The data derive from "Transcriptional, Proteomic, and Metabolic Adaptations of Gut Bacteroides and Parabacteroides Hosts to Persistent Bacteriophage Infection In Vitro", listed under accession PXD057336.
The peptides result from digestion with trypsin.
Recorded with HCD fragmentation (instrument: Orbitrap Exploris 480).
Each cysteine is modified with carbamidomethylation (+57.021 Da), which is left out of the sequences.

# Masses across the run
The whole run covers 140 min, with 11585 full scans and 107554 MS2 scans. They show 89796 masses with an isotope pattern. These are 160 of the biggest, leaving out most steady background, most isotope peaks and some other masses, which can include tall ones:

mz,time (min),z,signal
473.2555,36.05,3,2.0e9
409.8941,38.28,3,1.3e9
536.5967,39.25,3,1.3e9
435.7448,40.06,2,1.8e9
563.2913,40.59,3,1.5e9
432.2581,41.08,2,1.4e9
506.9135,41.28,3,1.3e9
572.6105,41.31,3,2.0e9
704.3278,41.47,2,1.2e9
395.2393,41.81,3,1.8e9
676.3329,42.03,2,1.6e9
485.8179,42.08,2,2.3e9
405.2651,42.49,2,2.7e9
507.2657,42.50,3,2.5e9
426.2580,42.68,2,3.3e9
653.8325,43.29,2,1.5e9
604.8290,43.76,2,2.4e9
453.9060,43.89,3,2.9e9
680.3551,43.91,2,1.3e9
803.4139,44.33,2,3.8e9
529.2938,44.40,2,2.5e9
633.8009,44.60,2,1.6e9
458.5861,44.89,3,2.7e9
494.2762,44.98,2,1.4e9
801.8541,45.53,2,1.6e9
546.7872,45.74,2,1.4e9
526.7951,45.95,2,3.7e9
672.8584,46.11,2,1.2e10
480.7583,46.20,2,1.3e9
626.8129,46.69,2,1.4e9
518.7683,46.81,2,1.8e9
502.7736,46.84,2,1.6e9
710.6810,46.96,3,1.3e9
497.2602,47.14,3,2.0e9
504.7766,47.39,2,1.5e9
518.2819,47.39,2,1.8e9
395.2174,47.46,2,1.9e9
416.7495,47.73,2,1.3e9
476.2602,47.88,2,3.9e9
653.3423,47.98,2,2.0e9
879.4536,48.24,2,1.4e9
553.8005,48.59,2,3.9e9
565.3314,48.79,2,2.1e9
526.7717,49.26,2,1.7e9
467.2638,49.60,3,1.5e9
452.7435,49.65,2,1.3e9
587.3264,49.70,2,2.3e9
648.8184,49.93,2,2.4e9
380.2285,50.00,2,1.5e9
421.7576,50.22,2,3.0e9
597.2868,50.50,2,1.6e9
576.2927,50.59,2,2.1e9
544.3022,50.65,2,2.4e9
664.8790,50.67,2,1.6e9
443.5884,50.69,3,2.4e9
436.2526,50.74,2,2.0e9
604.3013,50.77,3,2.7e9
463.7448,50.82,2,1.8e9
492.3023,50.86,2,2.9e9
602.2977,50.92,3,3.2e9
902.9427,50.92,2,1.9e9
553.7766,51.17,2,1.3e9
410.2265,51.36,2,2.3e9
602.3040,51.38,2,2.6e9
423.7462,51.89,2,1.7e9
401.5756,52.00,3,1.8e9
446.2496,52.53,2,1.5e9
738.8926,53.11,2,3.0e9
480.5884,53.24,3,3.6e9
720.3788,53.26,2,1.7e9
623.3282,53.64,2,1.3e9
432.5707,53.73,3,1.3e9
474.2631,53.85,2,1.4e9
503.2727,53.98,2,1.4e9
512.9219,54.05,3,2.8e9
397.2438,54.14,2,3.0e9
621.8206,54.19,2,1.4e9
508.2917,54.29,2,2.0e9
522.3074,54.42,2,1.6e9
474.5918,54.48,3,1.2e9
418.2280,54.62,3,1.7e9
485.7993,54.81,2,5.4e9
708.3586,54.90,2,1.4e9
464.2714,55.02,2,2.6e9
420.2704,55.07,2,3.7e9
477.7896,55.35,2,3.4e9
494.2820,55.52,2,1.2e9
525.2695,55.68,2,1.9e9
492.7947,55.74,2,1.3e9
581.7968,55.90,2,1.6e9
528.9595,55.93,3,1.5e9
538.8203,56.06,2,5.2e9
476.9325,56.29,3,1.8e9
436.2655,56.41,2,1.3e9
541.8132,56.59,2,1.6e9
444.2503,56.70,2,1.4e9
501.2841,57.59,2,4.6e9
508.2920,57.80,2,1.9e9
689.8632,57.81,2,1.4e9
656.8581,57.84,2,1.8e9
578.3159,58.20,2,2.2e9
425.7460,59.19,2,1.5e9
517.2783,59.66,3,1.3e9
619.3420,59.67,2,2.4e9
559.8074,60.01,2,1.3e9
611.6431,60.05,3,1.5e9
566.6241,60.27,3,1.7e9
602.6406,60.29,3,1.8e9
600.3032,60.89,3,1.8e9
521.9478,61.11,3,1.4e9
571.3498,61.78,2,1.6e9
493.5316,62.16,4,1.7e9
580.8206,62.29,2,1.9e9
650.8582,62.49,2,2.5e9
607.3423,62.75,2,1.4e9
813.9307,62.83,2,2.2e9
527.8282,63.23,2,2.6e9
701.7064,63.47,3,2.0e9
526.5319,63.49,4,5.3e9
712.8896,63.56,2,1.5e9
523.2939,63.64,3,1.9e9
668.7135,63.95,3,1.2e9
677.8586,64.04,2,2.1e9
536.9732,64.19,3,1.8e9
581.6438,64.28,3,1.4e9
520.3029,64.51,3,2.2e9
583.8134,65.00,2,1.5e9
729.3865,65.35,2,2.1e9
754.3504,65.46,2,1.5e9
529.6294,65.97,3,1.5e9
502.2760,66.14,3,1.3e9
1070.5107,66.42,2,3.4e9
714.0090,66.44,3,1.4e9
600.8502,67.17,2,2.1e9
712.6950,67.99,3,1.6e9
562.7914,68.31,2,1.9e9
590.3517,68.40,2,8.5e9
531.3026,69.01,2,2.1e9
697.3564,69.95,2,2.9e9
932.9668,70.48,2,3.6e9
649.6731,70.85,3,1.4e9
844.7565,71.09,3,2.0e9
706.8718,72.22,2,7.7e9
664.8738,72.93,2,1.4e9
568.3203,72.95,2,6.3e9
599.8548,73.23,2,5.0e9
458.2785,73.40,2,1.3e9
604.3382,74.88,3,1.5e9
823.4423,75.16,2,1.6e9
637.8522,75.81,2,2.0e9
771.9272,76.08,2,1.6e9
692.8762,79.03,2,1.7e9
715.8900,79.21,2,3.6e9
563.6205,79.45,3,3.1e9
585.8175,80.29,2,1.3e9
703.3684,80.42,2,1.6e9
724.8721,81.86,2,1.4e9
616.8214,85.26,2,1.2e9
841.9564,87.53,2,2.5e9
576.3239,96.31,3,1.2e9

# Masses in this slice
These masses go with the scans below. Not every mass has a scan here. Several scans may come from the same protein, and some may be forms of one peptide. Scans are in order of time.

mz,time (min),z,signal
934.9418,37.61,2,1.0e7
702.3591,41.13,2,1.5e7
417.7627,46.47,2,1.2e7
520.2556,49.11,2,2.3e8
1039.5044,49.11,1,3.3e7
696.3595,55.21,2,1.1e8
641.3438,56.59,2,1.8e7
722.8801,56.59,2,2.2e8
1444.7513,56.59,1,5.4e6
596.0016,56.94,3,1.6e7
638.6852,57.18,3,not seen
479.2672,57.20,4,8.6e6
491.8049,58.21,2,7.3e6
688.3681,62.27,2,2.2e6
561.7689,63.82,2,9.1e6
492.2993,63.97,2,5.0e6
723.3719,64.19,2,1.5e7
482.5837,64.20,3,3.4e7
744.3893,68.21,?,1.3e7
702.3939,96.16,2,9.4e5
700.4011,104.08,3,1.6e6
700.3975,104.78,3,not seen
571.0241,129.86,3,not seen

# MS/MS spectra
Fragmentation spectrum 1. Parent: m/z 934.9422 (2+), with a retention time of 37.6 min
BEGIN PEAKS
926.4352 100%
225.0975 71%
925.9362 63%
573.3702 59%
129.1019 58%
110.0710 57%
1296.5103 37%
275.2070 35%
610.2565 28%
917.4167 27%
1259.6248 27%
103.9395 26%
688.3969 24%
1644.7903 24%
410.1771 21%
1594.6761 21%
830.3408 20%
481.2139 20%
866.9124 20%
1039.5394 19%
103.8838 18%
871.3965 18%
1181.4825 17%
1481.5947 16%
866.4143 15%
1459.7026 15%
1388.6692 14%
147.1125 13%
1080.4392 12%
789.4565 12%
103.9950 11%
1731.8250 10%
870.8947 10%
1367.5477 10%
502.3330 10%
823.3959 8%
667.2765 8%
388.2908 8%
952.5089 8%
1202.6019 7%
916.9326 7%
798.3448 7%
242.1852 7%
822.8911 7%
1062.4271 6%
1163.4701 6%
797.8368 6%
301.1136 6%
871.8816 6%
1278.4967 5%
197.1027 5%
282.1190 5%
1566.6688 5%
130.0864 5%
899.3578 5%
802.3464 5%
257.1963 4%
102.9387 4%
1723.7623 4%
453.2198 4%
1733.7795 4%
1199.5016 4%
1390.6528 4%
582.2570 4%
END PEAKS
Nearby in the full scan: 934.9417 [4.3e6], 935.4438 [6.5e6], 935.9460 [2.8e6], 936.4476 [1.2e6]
Best match: no peptide assigned

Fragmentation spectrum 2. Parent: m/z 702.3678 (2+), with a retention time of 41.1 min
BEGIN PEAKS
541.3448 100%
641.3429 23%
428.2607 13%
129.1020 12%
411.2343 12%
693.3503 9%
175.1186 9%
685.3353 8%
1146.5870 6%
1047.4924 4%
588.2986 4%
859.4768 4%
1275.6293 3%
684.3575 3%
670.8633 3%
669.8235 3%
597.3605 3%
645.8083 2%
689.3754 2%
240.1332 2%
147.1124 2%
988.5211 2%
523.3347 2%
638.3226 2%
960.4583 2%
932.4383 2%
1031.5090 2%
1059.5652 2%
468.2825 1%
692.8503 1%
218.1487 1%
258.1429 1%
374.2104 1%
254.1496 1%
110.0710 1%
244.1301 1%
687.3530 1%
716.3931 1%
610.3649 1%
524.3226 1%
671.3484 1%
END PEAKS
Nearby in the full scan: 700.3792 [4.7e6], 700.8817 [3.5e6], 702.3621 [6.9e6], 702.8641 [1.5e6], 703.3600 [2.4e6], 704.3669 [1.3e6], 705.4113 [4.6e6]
Best match: KESAEGITLYHR
Confidence: 99%
Lower-ranked matches: -
Protein: Alpha/beta hydrolase family protein (BILFYP9_03394, A0A6N2WEJ4, Bacteroides intestinalis)
Peak labels: 175.1186 (y1), 689.3754 (y5), 859.4768 (y7), 988.5211 (y8), 1059.5652 (y9), 1146.5870 (y10), 1275.6293 (y11), 638.3226 (y11^2), 258.1429 (b2), 240.1332 (b2-18), 110.0710 (H immonium)

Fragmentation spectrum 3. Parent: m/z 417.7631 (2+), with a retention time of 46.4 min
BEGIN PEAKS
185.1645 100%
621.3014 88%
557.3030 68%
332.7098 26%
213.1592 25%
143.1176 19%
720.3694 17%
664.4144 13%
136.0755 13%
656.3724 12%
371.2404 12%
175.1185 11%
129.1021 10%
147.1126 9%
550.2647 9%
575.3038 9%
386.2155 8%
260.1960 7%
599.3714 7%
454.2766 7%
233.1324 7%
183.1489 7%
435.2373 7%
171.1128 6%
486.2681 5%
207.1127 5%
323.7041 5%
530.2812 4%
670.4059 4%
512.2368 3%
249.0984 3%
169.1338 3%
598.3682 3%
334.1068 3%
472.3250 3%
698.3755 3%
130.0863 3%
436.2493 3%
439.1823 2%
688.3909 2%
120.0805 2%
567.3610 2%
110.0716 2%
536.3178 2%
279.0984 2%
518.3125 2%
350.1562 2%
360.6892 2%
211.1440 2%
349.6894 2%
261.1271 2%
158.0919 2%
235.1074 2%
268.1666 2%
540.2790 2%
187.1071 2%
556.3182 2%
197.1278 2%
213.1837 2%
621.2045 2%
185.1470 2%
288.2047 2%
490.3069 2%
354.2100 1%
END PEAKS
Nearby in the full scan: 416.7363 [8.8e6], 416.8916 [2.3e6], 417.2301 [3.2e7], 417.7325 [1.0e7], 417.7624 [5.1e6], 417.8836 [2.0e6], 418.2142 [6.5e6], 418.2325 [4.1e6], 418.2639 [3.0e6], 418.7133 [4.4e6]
Best match: GIPIGLHK
Confidence: 95%
Lower-ranked matches: -
Protein: Flavodoxin family protein (DWZ95_13990, A0A415N737, Bacteroides intestinalis)
Peak labels: 147.1126 (y1), 454.2766 (y4), 567.3610 (y5), 664.4144 (y6), 332.7098 (y6^2), 171.1128 (b2), 268.1666 (b3), 129.1021 (y1-18), 130.0863 (y1-17), 670.4059 (b7-18), 143.1176 (a2), 110.0716 (H immonium)
Probable second peptide in the scan: LVADM[Oxidation]IR, charge 2, m/z 417.23; its peaks: 175.1185 (y1), 213.1592 (b2), 288.2047 (y2), 435.2373 (y3), 550.2647 (y4), 621.3014 (y5), 720.3694 (y6)

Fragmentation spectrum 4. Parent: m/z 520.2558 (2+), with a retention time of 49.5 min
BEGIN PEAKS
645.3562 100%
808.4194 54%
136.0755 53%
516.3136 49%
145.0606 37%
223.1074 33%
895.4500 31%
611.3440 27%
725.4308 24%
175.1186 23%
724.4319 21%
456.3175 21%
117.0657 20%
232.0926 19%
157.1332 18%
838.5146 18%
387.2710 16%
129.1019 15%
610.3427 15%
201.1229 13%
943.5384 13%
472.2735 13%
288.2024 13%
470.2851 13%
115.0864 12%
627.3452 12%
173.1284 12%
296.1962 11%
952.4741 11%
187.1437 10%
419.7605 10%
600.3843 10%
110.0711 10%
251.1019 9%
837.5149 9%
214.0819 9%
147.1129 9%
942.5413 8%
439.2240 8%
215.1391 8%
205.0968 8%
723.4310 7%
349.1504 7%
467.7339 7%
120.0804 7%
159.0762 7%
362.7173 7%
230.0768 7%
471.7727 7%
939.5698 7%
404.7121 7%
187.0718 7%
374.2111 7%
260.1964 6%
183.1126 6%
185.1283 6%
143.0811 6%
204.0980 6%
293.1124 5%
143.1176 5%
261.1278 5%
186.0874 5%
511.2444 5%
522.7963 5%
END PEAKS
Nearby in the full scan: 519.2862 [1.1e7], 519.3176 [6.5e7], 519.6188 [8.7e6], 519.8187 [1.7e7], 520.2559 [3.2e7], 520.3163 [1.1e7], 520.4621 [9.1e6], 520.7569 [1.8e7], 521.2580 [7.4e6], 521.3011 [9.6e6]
Best match: SGSYEEVLR
Confidence: 99%
Lower-ranked matches: -
Protein: UPF0145 protein DWW10_01960 (DWW10_01960, A0A412YM36, Bacteroides intestinalis)
Peak labels: 175.1186 (y1), 288.2024 (y2), 387.2710 (y3), 516.3136 (y4), 645.3562 (y5), 808.4194 (y6), 404.7121 (y6^2), 895.4500 (y7), 952.4741 (y8), 145.0606 (b2), 232.0926 (b3), 627.3452 (y5-18), 439.2240 (y7-18^2), 467.7339 (y8-18^2), 214.0819 (b3-18), 117.0657 (a2), 204.0980 (a3), 223.1074 (internal SY-28), 251.1019 (internal SY), 293.1124 (internal YE), 136.0755 (Y immonium)

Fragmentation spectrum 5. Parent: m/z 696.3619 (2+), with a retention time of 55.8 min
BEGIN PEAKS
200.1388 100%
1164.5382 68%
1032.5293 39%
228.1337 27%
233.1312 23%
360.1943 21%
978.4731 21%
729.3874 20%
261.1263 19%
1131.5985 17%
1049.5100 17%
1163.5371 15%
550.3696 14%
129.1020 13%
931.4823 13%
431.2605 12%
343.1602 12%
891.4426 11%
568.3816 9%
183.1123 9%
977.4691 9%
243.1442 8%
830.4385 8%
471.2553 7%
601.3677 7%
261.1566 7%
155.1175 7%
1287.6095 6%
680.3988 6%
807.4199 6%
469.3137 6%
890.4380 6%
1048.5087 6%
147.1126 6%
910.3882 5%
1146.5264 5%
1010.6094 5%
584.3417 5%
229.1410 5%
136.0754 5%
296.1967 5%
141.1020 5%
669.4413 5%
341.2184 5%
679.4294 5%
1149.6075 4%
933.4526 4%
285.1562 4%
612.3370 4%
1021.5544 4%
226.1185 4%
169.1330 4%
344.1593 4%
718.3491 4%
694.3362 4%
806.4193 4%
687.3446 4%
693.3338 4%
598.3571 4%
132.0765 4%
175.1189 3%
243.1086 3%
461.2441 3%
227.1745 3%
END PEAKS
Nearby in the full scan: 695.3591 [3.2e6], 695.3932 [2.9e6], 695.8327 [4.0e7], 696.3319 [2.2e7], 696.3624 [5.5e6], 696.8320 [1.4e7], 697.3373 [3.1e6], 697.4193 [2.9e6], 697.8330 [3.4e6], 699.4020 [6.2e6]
Best match: M[Oxidation]LVTTTPTIEGGR
Confidence: 99%
Lower-ranked matches: -
Protein: UPF0145 protein DWW10_01960 (DWW10_01960, A0A412YM36, Bacteroides intestinalis)
Peak labels: 175.1189 (y1), 729.3874 (y7), 830.4385 (y8), 931.4823 (y9), 1032.5293 (y10), 1131.5985 (y11), 261.1263 (b2), 360.1943 (b3), 461.2441 (b4), 296.1967 (b3-64), 233.1312 (a2)
Probable second peptide in the scan: NIDASCEGLGLNK, charge 2, m/z 695.83; its peaks: 147.1126 (y1), 228.1337 (b2), 261.1566 (y2), 343.1602 (b3), 431.2605 (y4), 601.3677 (y6), 890.4380 (y8), 977.4691 (y9), 1048.5087 (y10), 1163.5371 (y11)

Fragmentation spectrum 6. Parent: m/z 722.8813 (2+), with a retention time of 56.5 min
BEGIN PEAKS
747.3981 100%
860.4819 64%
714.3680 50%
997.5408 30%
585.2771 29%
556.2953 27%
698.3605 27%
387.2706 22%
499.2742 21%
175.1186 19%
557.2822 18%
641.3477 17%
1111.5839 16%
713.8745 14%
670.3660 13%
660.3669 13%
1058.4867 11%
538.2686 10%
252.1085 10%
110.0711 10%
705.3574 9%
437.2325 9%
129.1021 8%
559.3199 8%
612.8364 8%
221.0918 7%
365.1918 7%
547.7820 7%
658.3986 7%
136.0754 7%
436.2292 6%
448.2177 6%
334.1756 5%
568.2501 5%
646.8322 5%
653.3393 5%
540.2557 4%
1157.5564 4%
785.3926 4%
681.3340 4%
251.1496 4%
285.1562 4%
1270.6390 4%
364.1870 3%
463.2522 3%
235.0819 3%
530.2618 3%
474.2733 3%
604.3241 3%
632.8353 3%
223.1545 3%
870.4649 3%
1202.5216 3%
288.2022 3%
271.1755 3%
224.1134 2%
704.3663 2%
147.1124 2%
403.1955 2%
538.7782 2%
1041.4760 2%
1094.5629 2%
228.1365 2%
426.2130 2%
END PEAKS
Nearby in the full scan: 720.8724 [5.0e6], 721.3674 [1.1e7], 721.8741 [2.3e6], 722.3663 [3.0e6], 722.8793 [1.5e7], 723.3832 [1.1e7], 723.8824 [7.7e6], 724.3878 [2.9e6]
Best match: YGINHISTGDVLR
Confidence: 99%
Lower-ranked matches: -
Protein: Adenylate kinase (adk, Q89ZJ0, Bacteroides thetaiotaomicron)
Peak labels: 175.1186 (y1), 288.2022 (y2), 387.2706 (y3), 559.3199 (y5), 660.3669 (y6), 747.3981 (y7), 860.4819 (y8), 997.5408 (y9), 499.2742 (y9^2), 1111.5839 (y10), 556.2953 (y10^2), 612.8364 (y11^2), 641.3477 (y12^2), 221.0918 (b2), 334.1756 (b3), 448.2177 (b4), 585.2771 (b5), 698.3605 (b6), 785.3926 (b7), 1058.4867 (b10), 1157.5564 (b11), 1270.6390 (b12), 271.1755 (y2-17), 1094.5629 (y10-17), 547.7820 (y10-17^2), 604.3241 (y11-17^2), 632.8353 (y12-17^2), 568.2501 (b5-17), 681.3340 (b6-17), 557.2822 (a5), 670.3660 (a6), 713.8745 (parent-18^2), 714.3680 (parent-17^2), 223.1545 (internal HI-28), 224.1134 (internal NH-28), 251.1496 (internal HI), 252.1085 (internal NH), 285.1562 (internal GIN), 365.1918 (internal INH), 110.0711 (H immonium), 136.0754 (Y immonium)

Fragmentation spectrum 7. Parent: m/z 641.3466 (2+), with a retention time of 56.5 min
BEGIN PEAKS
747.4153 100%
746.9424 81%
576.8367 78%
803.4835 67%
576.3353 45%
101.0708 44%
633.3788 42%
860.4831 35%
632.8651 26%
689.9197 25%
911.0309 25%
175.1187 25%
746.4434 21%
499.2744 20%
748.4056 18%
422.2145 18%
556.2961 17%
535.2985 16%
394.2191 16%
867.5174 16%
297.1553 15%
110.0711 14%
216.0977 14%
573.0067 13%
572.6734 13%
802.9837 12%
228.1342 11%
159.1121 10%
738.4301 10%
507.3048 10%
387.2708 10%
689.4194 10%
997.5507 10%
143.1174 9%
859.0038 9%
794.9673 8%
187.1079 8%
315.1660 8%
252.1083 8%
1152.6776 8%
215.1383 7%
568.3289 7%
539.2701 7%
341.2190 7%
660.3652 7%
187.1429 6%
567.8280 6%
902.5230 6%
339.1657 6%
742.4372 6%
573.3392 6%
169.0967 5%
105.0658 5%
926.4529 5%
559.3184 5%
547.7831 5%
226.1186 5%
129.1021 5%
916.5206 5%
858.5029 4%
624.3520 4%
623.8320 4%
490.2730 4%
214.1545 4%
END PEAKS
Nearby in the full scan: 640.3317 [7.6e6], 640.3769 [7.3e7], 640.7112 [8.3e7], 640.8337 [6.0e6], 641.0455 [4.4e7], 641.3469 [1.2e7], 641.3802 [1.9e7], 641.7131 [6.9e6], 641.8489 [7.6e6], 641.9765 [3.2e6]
Compared with scan 6, this peptide measures about 163.07 Da lighter. The two peak together, so the shorter may have broken off the longer in the ion source. The peaks in common include scan 6's y1, y3, y5, y6, y8, y9, y9^2 and y10^2. Moved by the same mass: scan 6's b5 to 422.2145 (b4 here), b6 to 535.2985 (b5 here).
Best match: GINHISTGDVLR
Confidence: 99%
Lower-ranked matches: -
Protein: Adenylate kinase (adk, Q89ZJ0, Bacteroides thetaiotaomicron)
Peak labels: 175.1187 (y1), 387.2708 (y3), 559.3184 (y5), 660.3652 (y6), 860.4831 (y8), 997.5507 (y9), 499.2744 (y9^2), 556.2961 (y10^2), 422.2145 (b4), 535.2985 (b5), 490.2730 (y9-18^2), 547.7831 (y10-17^2), 143.1174 (a2), 394.2191 (a4), 507.3048 (a5), 110.0711 (H immonium)

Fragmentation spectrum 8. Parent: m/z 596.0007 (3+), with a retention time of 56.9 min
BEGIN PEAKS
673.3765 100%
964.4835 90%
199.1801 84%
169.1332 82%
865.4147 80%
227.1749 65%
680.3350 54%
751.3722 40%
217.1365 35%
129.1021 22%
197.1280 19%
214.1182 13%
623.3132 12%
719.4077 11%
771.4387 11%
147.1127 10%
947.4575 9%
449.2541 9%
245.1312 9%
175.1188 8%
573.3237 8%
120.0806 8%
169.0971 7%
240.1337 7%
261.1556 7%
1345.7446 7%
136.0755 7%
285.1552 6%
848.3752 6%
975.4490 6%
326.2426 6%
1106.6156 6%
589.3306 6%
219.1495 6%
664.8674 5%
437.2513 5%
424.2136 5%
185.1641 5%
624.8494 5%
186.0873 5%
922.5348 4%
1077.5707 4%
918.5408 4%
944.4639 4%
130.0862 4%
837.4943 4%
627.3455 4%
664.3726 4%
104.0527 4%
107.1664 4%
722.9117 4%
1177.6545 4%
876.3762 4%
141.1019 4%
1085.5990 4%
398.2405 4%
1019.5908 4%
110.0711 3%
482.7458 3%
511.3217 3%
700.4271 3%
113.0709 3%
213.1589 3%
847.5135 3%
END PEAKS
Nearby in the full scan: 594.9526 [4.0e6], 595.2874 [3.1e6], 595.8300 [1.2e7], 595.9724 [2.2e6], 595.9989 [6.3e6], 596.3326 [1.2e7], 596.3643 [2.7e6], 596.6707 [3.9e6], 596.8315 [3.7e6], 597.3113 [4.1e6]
Best match: LMPVPAASTAKPVVYNK
Confidence: 99%
Lower-ranked matches: -
Protein: Alpha/beta hydrolase family protein (BILFYP9_03394, A0A6N2WEJ4, Bacteroides intestinalis)
Peak labels: 147.1127 (y1), 261.1556 (y2), 424.2136 (y3), 719.4077 (y6), 918.5408 (y8), 1019.5908 (y9), 1106.6156 (y10), 1177.6545 (y11), 589.3306 (y11^2), 624.8494 (y12^2), 1345.7446 (y13), 673.3765 (y13^2), 722.9117 (y14^2), 771.4387 (y15^2), 245.1312 (b2), 129.1021 (y1-18), 130.0862 (y1-17), 664.3726 (y13-18^2), 664.8674 (y13-17^2), 217.1365 (a2), 240.1337 (internal PAA), 398.2405 (internal TAKP), 104.0527 (M immonium), 136.0755 (Y immonium)
Probable second peptide in the scan: LIVNAGGEYVR, charge 2, m/z 595.83; its peaks: 175.1188 (y1), 227.1749 (b2), 326.2426 (b3), 437.2513 (y3), 511.3217 (b5), 623.3132 (y5), 680.3350 (y6), 751.3722 (y7), 865.4147 (y8), 964.4835 (y9), 1077.5707 (y10)

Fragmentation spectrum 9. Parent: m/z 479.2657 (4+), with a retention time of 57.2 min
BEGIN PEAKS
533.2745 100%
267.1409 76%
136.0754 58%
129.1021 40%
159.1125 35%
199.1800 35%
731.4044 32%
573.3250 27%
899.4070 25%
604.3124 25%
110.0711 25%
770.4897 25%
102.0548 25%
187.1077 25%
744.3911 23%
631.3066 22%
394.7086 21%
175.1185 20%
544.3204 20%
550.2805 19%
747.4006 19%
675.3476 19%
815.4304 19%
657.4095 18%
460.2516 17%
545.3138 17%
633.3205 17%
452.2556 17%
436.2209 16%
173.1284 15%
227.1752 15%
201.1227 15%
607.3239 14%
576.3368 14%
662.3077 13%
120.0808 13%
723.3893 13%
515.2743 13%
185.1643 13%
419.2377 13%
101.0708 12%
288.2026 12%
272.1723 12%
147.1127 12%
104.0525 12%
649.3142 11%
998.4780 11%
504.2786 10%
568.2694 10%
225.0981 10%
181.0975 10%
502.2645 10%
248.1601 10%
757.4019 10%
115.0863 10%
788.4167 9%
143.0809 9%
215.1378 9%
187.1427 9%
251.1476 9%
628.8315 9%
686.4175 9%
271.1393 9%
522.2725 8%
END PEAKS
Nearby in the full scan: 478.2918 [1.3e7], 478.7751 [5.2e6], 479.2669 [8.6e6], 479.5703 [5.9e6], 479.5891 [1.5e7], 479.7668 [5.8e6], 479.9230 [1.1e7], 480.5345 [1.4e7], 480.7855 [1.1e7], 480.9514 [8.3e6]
Relative to scan 6, the neutral mass is about 469.29 Da heavier. Shared peaks include scan 6's y1, y2 and y7.
Best match: IVEKYGINHISTGDVLR
Confidence: 60%
Lower-ranked matches: other [40%]
Protein: Adenylate kinase (adk, Q89ZJ0, Bacteroides thetaiotaomicron), if the peptide is right
Peak labels: 175.1185 (y1), 288.2026 (y2), 747.4006 (y7), 185.1643 (a2), 102.0548 (E immonium), 110.0711 (H immonium), 136.0754 (Y immonium)
Probable second peptide in the scan: LTSHVGYEMFPR, charge 3, m/z 479.57; its peaks: 215.1378 (b2), 272.1723 (y2), 419.2377 (y3), 550.2805 (y4), 899.4070 (y7), 998.4780 (y8)

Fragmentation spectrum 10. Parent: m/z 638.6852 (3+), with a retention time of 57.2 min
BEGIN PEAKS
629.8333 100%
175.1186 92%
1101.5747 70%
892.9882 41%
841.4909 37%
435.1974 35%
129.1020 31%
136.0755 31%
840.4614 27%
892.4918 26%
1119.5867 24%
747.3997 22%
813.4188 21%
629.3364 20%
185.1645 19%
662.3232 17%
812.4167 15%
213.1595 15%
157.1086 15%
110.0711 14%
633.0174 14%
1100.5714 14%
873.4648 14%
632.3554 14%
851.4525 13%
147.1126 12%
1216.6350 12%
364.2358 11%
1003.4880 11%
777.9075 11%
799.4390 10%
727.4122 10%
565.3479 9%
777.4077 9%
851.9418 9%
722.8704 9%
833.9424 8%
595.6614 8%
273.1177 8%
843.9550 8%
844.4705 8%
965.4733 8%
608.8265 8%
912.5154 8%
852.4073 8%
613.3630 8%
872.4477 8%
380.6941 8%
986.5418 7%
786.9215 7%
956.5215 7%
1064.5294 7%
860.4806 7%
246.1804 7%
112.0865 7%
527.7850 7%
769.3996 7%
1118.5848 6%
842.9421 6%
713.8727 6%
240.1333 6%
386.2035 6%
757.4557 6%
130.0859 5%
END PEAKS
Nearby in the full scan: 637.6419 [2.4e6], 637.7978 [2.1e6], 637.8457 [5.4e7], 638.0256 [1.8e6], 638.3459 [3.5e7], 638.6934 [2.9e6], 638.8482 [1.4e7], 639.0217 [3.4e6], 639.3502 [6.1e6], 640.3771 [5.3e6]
Relative to scan 6, this peptide measures about 469.29 Da heavier. Recurring here: that scan's y1, y7 and y8.
Best match: IVEKYGINHISTGDVLR
Confidence: 90%
Lower-ranked matches: -
Protein: Adenylate kinase (adk, Q89ZJ0, Bacteroides thetaiotaomicron)
Peak labels: 175.1186 (y1), 747.3997 (y7), 860.4806 (y8), 722.8704 (y13^2), 786.9215 (y14^2), 851.4525 (y15^2), 213.1595 (b2), 527.7850 (b9^2), 157.1086 (y1-18), 713.8727 (y13-18^2), 777.9075 (y14-18^2), 842.9421 (y15-17^2), 185.1645 (a2), 633.0174 (parent-17^3), 110.0711 (H immonium), 112.0865 (R-17 immonium), 136.0755 (Y immonium)
Probable second peptide in the scan: RYDINPIIDR, charge 2, m/z 637.85; its peaks: 435.1974 (b3), 613.3630 (y5), 662.3232 (b5), 727.4122 (y6), 1100.5714 (b9), 1118.5848 (y9)

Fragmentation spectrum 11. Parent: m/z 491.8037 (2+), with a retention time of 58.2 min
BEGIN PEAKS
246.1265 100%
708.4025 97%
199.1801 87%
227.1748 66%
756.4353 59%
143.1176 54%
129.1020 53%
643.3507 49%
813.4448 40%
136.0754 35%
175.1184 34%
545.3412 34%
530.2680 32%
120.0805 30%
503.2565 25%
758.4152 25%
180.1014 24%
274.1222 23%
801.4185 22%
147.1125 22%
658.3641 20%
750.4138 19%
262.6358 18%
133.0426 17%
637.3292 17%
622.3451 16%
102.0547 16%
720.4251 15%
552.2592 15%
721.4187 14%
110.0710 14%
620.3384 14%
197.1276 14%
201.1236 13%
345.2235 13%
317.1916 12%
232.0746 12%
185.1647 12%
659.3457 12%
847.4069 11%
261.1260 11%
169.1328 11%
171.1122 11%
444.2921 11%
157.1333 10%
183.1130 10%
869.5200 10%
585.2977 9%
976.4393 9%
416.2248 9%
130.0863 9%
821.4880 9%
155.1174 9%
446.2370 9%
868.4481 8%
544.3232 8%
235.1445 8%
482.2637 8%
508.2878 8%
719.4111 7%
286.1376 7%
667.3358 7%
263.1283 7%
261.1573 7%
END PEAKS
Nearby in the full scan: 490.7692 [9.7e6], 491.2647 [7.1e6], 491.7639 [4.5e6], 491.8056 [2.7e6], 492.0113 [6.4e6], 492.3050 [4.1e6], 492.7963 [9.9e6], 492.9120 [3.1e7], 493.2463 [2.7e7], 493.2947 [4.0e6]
Best match: ILIINGSPR
Confidence: 99%
Lower-ranked matches: -
Protein: Flavodoxin family protein (DWZ95_13990, A0A415N737, Bacteroides intestinalis)
Peak labels: 175.1184 (y1), 416.2248 (y4), 530.2680 (y5), 643.3507 (y6), 756.4353 (y7), 869.5200 (y8), 227.1748 (b2), 199.1801 (a2)
Probable second peptide in the scan: CLYTVGIR, charge 2, m/z 491.26; its peaks: 274.1222 (b2), 345.2235 (y3), 444.2921 (y4), 545.3412 (y5), 708.4025 (y6), 821.4880 (y7)

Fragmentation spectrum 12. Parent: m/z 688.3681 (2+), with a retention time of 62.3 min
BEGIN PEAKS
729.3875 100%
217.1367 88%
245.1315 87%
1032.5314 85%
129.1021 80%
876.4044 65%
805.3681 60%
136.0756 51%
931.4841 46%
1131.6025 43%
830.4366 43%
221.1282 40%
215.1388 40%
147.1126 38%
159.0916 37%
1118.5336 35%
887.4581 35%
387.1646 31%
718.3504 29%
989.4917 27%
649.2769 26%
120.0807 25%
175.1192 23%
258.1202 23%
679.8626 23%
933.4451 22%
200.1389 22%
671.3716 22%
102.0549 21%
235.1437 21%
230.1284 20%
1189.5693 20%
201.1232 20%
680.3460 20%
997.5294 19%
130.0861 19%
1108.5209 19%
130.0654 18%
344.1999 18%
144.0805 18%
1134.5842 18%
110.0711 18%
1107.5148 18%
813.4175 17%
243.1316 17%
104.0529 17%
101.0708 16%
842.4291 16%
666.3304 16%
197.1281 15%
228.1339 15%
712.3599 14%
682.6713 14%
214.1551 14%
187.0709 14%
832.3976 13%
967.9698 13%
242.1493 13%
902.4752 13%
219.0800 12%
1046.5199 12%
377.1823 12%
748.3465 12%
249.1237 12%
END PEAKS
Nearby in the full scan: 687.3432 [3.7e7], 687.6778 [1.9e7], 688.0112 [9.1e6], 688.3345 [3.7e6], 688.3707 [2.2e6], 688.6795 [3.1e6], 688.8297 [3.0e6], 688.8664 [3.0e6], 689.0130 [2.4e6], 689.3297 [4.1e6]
Relative to scan 5, the neutral mass is about 15.99 Da lighter. Shared peaks include scan 5's y1, y7, y8, y9, y10 and y11. Moved by the same mass: scan 5's b2 to 245.1315, b3 to 344.1999.
Best match: MLVTTTPTIEGGR
Confidence: 99%
Lower-ranked matches: -
Protein: UPF0145 protein DWW10_01960 (DWW10_01960, A0A412YM36, Bacteroides intestinalis)
Peak labels: 175.1192 (y1), 729.3875 (y7), 830.4366 (y8), 931.4841 (y9), 1032.5314 (y10), 1131.6025 (y11), 245.1315 (b2), 344.1999 (b3), 712.3599 (y7-17), 813.4175 (y8-17), 217.1367 (a2), 102.0549 (E immonium), 104.0529 (M immonium)
Probable second peptide in the scan: SMIITNPPYGER, charge 2, m/z 689.34; its peaks: 219.0800 (b2), 718.3504 (y6), 832.3976 (y7), 933.4451 (y8), 1046.5199 (y9)

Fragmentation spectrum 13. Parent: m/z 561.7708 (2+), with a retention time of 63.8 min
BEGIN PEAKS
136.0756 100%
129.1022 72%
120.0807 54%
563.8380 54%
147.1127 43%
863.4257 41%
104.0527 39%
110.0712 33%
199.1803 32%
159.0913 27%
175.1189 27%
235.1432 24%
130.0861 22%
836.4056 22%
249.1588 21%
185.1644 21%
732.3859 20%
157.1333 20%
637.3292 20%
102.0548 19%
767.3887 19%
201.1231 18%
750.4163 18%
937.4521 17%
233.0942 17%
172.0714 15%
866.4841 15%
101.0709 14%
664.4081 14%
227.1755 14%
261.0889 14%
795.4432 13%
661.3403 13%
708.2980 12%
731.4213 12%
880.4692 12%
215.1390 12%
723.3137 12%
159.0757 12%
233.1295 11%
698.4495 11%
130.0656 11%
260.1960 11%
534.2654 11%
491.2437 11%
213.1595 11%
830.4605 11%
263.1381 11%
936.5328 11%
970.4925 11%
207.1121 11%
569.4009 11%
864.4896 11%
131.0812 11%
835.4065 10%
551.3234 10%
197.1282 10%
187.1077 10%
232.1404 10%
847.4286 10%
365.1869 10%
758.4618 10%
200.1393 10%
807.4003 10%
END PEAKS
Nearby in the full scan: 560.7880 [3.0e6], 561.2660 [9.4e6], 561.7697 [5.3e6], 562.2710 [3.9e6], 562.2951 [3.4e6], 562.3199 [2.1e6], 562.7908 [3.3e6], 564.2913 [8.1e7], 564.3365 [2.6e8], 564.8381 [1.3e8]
Best match: none found

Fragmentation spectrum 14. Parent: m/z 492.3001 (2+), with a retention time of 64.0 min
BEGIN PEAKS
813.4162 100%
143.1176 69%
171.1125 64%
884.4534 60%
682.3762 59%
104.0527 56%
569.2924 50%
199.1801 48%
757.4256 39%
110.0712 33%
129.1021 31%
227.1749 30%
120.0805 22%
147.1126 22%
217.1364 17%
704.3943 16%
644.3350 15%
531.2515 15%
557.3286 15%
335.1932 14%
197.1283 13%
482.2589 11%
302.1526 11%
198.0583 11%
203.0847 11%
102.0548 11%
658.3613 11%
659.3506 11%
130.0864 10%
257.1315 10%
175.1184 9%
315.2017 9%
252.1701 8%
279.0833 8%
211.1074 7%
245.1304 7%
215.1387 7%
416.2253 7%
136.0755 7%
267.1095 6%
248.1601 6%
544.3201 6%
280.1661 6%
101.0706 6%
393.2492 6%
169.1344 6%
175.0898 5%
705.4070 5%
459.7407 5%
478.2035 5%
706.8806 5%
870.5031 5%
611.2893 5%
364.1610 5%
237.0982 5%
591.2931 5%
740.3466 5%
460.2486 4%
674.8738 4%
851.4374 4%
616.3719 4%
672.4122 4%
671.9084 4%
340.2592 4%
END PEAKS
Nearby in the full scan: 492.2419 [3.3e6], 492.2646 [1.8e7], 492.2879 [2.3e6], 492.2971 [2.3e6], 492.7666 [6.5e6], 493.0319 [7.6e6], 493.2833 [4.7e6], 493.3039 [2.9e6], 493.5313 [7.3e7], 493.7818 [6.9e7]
Best match: LIVNGQAIR
Confidence: 40%
Lower-ranked matches: ILIIN[Deamidated]GSPR [35%]; other [25%]
Another sequence also explains some of the peaks.
Protein: Glyceraldehyde-3-phosphate dehydrogenase (gap, A0A415N8F4, Bacteroides intestinalis), if the peptide is right
Peak labels, assuming the first: 175.1184 (y1), 544.3201 (y5), 658.3613 (y6), 757.4256 (y7), 870.5031 (y8), 227.1749 (b2), 199.1801 (a2), 101.0706 (Q immonium)

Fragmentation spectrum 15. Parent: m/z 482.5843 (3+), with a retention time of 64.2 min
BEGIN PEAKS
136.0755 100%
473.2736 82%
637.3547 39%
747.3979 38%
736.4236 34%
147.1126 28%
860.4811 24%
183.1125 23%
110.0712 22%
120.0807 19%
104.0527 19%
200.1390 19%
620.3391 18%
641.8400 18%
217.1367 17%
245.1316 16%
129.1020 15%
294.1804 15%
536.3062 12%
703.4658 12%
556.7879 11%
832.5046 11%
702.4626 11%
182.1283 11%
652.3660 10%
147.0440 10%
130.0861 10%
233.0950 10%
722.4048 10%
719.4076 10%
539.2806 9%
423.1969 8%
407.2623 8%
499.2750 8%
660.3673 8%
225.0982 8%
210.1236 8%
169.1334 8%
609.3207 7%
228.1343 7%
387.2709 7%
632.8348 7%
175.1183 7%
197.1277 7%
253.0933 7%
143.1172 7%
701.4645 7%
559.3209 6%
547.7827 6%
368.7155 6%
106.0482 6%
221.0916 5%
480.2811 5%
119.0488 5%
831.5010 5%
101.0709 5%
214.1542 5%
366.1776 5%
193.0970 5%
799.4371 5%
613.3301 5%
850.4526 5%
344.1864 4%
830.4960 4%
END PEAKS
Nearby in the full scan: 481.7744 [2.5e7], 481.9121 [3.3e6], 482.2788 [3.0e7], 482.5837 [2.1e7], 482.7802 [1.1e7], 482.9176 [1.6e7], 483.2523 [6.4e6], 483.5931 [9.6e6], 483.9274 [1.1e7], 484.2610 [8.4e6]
Compared with scan 6, the neutral mass is about 0.98 Da heavier. Recurring here: scan 6's b2, y1, y3, y5, y6, y7, y8 and y9^2. Moved by the same mass, divided by the ion's charge: that scan's y10^2 to 556.7879, y11^2 to 613.3301, y12^2 to 641.8400.
Best match: YGIN[Deamidated]HISTGDVLR
Confidence: 99%
Lower-ranked matches: -
Protein: Adenylate kinase (adk, Q89ZJ0, Bacteroides thetaiotaomicron)
Peak labels: 175.1183 (y1), 387.2709 (y3), 559.3209 (y5), 660.3673 (y6), 747.3979 (y7), 860.4811 (y8), 499.2750 (y9^2), 556.7879 (y10^2), 613.3301 (y11^2), 641.8400 (y12^2), 221.0916 (b2), 547.7827 (y10-18^2), 632.8348 (y12-18^2), 193.0970 (a2), 366.1776 (internal IN[Deamidated]H), 423.1969 (internal GIN[Deamidated]H), 110.0712 (H immonium), 136.0755 (Y immonium)

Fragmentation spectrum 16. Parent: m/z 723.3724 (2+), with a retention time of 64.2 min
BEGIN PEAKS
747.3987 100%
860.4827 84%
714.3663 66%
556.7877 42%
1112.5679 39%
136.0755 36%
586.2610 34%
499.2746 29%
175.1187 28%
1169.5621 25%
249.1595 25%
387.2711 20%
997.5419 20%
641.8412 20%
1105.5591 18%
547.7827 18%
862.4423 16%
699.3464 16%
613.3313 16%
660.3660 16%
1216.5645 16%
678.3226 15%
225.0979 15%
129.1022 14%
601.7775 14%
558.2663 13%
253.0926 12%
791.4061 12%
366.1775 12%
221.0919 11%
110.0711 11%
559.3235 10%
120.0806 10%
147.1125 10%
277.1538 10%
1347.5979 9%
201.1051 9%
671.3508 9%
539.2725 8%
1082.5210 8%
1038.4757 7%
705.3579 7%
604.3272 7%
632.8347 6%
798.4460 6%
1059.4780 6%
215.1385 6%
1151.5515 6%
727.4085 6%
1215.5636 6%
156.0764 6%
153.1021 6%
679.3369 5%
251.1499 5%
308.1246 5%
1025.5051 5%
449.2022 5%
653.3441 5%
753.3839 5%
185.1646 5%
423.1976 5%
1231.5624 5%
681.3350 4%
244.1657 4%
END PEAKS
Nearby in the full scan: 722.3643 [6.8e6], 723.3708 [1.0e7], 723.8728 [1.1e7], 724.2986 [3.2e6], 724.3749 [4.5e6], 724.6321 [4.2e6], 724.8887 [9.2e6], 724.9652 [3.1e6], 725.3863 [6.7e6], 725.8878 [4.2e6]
The same neutral mass as scan 15, in a different charge state and at about the same time. Shared peaks include scan 15's y5, y6, y7, y8, y9^2, y10^2, y11^2 and y12^2.
Best match: YGIN[Deamidated]HISTGDVLR
Confidence: 99%
Lower-ranked matches: -
Protein: Adenylate kinase (adk, Q89ZJ0, Bacteroides thetaiotaomicron)
Peak labels: 175.1187 (y1), 387.2711 (y3), 559.3235 (y5), 660.3660 (y6), 747.3987 (y7), 860.4827 (y8), 997.5419 (y9), 499.2746 (y9^2), 1112.5679 (y10), 556.7877 (y10^2), 613.3313 (y11^2), 641.8412 (y12^2), 221.0919 (b2), 449.2022 (b4), 586.2610 (b5), 699.3464 (b6), 1059.4780 (b10), 547.7827 (y10-18^2), 604.3272 (y11-18^2), 632.8347 (y12-18^2), 681.3350 (b6-18), 558.2663 (a5), 671.3508 (a6), 714.3663 (parent-18^2), 225.0979 (internal N[Deamidated]H-28), 251.1499 (internal HI), 253.0926 (internal N[Deamidated]H), 366.1775 (internal IN[Deamidated]H), 423.1976 (internal GIN[Deamidated]H), 110.0711 (H immonium), 136.0755 (Y immonium)

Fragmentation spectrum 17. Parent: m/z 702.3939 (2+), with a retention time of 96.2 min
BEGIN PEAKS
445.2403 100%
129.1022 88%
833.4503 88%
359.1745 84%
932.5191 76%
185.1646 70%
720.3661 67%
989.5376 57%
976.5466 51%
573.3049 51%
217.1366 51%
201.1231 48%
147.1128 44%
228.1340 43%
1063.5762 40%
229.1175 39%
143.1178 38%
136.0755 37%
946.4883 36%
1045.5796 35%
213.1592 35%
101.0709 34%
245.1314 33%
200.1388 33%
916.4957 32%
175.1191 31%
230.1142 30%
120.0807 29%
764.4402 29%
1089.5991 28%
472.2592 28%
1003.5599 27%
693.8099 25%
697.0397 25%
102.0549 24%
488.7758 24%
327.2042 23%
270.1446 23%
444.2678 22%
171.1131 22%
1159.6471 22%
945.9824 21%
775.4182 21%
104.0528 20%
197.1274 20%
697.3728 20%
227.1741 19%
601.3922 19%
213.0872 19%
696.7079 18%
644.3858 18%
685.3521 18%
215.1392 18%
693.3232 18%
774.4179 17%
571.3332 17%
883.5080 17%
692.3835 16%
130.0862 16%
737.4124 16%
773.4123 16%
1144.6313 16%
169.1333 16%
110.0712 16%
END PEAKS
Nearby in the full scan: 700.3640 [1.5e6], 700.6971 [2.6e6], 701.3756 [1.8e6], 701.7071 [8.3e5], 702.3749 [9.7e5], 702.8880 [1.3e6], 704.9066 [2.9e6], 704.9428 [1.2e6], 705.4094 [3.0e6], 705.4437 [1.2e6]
Best match: MLNIVIFGAPGSGK
Confidence: 90%
Lower-ranked matches: -
Protein: Adenylate kinase (adk, Q89ZJ0, Bacteroides thetaiotaomicron)
Peak labels: 147.1128 (y1), 445.2403 (y5), 720.3661 (y8), 833.4503 (y9), 932.5191 (y10), 1159.6471 (y12), 245.1314 (b2), 359.1745 (b3), 472.2592 (b4), 129.1022 (y1-18), 130.0862 (y1-17), 217.1366 (a2), 327.2042 (internal NIV), 104.0528 (M immonium), 120.0807 (F immonium)

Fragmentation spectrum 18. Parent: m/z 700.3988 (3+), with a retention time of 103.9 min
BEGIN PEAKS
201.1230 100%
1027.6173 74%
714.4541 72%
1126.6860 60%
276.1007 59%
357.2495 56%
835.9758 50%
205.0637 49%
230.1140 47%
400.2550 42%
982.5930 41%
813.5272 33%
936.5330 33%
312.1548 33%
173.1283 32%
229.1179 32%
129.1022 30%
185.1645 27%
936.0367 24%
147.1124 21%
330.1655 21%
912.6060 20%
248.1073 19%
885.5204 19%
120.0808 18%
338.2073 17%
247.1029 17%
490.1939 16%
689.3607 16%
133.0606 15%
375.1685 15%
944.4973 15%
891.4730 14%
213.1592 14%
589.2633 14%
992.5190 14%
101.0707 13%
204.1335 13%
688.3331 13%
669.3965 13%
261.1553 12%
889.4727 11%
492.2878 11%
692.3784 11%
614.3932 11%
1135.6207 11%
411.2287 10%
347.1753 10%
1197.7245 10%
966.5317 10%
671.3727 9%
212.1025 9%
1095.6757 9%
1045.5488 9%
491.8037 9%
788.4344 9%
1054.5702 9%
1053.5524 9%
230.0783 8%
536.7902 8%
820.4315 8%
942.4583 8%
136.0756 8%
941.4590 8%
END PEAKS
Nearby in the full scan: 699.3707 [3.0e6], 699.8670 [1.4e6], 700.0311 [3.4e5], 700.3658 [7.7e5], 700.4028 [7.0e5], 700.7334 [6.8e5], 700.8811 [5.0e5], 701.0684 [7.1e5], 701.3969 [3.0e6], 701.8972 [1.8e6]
Best match: DITVGADGFKLPGTITLPVGK
Confidence: 90%
Lower-ranked matches: -
Protein: Alpha/beta hydrolase family protein (BILFYP9_03394, A0A6N2WEJ4, Bacteroides intestinalis)
Peak labels: 147.1124 (y1), 204.1335 (y2), 400.2550 (y4), 982.5930 (y10), 491.8037 (y10^2), 1095.6757 (y11), 835.9758 (y17^2), 936.0367 (y19^2), 229.1179 (b2), 330.1655 (b3), 129.1022 (y1-18), 312.1548 (b3-18), 201.1230 (a2), 120.0808 (F immonium), 936.5330 (y19^2 iso1)
Probable second peptide in the scan: M[Oxidation]GAVDVVPFIPIK, charge 2, m/z 701.40; its peaks: 205.0637 (b2), 276.1007 (b3), 357.2495 (y3), 375.1685 (b4), 490.1939 (b5), 589.2633 (b6), 688.3331 (b7), 714.4541 (y6), 813.5272 (y7), 1027.6173 (y9), 1126.6860 (y10), 1197.7245 (y11)

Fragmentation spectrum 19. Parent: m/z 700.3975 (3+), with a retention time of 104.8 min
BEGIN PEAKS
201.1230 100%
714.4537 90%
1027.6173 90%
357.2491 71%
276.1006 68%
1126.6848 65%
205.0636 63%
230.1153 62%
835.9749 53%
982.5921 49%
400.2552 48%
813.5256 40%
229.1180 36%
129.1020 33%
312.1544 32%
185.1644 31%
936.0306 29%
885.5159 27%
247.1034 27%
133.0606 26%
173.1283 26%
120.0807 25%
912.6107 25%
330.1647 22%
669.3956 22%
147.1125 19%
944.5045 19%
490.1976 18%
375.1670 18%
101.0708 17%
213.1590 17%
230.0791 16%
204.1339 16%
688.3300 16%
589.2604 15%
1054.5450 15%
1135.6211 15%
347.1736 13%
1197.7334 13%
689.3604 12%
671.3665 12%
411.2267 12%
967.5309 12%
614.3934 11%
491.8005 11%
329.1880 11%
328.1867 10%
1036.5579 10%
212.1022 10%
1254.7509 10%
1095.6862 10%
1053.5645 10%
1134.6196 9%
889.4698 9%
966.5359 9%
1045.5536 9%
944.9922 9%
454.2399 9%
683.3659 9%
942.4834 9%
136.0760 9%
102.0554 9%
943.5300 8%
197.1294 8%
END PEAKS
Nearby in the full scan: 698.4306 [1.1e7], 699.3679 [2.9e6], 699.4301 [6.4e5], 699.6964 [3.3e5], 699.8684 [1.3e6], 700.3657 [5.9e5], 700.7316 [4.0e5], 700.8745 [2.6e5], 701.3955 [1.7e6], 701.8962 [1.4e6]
The same precursor as scan 18. Shared peaks include that scan's y1, y2, y4, y10, y10^2, y11, y17^2 and y19^2.
Best match: DITVGADGFKLPGTITLPVGK
Confidence: 90%
Lower-ranked matches: -
Protein: Alpha/beta hydrolase family protein (BILFYP9_03394, A0A6N2WEJ4, Bacteroides intestinalis)
Peak labels: 147.1125 (y1), 204.1339 (y2), 400.2552 (y4), 614.3934 (y6), 982.5921 (y10), 491.8005 (y10^2), 1095.6862 (y11), 835.9749 (y17^2), 885.5159 (y18^2), 936.0306 (y19^2), 229.1180 (b2), 330.1647 (b3), 129.1020 (y1-18), 312.1544 (b3-18), 411.2267 (b4-18), 201.1230 (a2), 120.0807 (F immonium)
Probable second peptide in the scan: M[Oxidation]GAVDVVPFIPIK, charge 2, m/z 701.39; its peaks: 205.0636 (b2), 276.1006 (b3), 357.2491 (y3), 375.1670 (b4), 490.1976 (b5), 589.2604 (b6), 688.3300 (b7), 714.4537 (y6), 813.5256 (y7), 1027.6173 (y9), 1126.6848 (y10), 1254.7509 (y12)

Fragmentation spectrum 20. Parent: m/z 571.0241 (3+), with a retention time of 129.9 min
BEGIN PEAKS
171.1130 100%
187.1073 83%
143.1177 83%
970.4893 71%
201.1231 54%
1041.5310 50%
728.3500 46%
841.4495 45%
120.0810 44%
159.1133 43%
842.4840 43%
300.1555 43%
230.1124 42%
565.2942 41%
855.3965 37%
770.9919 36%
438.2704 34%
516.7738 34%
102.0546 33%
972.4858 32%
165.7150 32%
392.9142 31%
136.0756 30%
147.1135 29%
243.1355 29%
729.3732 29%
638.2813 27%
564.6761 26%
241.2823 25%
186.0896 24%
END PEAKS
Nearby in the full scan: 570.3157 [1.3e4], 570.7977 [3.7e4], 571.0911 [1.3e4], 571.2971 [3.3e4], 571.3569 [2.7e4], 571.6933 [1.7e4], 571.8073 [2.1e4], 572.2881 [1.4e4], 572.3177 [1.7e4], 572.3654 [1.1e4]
Best match: not identified
Some peaks fit a peptide that may have been co-isolated: VAELYAAFEK, charge 2, m/z 570.80; its peaks: 147.1135 (y1), 171.1130 (b2), 300.1555 (b3), 565.2942 (y5), 841.4495 (y7), 970.4893 (y8), 1041.5310 (y9)

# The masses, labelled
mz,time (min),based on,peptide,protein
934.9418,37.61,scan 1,unassigned,-
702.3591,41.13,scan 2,KESAEGITLYHR,Alpha/beta hydrolase family protein (A0A6N2WEJ4)
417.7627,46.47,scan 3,GIPIGLHK,Flavodoxin family protein (A0A415N737)
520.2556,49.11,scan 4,SGSYEEVLR,UPF0145 protein DWW10_01960 (A0A412YM36)
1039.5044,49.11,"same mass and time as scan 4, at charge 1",SGSYEEVLR,UPF0145 protein DWW10_01960 (A0A412YM36)
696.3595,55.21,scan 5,M[Oxidation]LVTTTPTIEGGR,UPF0145 protein DWW10_01960 (A0A412YM36)
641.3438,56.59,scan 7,GINHISTGDVLR,adk
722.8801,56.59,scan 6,YGINHISTGDVLR,adk
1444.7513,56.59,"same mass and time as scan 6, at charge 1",YGINHISTGDVLR,adk
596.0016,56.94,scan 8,LMPVPAASTAKPVVYNK,Alpha/beta hydrolase family protein (A0A6N2WEJ4)
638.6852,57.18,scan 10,IVEKYGINHISTGDVLR,adk
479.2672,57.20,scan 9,IVEKYGINHISTGDVLR (uncertain),"adk, if the peptide is right"
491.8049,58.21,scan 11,ILIINGSPR,Flavodoxin family protein (A0A415N737)
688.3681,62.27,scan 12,MLVTTTPTIEGGR,UPF0145 protein DWW10_01960 (A0A412YM36)
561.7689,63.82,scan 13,unassigned,-
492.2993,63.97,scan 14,LIVNGQAIR (only a guess),"gap, if the peptide is right"
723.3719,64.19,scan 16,YGIN[Deamidated]HISTGDVLR,adk
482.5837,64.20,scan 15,YGIN[Deamidated]HISTGDVLR,adk
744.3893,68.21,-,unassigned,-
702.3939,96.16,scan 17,MLNIVIFGAPGSGK,adk
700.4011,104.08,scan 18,DITVGADGFKLPGTITLPVGK,Alpha/beta hydrolase family protein (A0A6N2WEJ4)
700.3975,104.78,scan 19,DITVGADGFKLPGTITLPVGK,Alpha/beta hydrolase family protein (A0A6N2WEJ4)
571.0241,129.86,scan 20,unassigned,-

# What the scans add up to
- Scans 2, 8, 18 and 19: 3 peptides of Alpha/beta hydrolase family protein (BILFYP9_03394, A0A6N2WEJ4, Bacteroides intestinalis). These scans cover residues 87-98, 124-140 and 147-167 of its 446 residues.
- Scans 3 and 11: 2 peptides of Flavodoxin family protein (DWZ95_13990, A0A415N737, Bacteroides intestinalis). These scans cover residues 3-11 and 112-119 of its 190 residues.
- Scans 4, 5 and 12: 2 peptides of UPF0145 protein DWW10_01960 (DWW10_01960, A0A412YM36, Bacteroides intestinalis). These scans cover residues 1-13 and 47-55 of its 106 residues.
- Scans 6, 7, 10, 15, 16 and 17: 4 peptides of Adenylate kinase (adk, Q89ZJ0, Bacteroides thetaiotaomicron). These scans cover residues 1-14 and 21-37 of its 189 residues. Scan 9 may belong here too.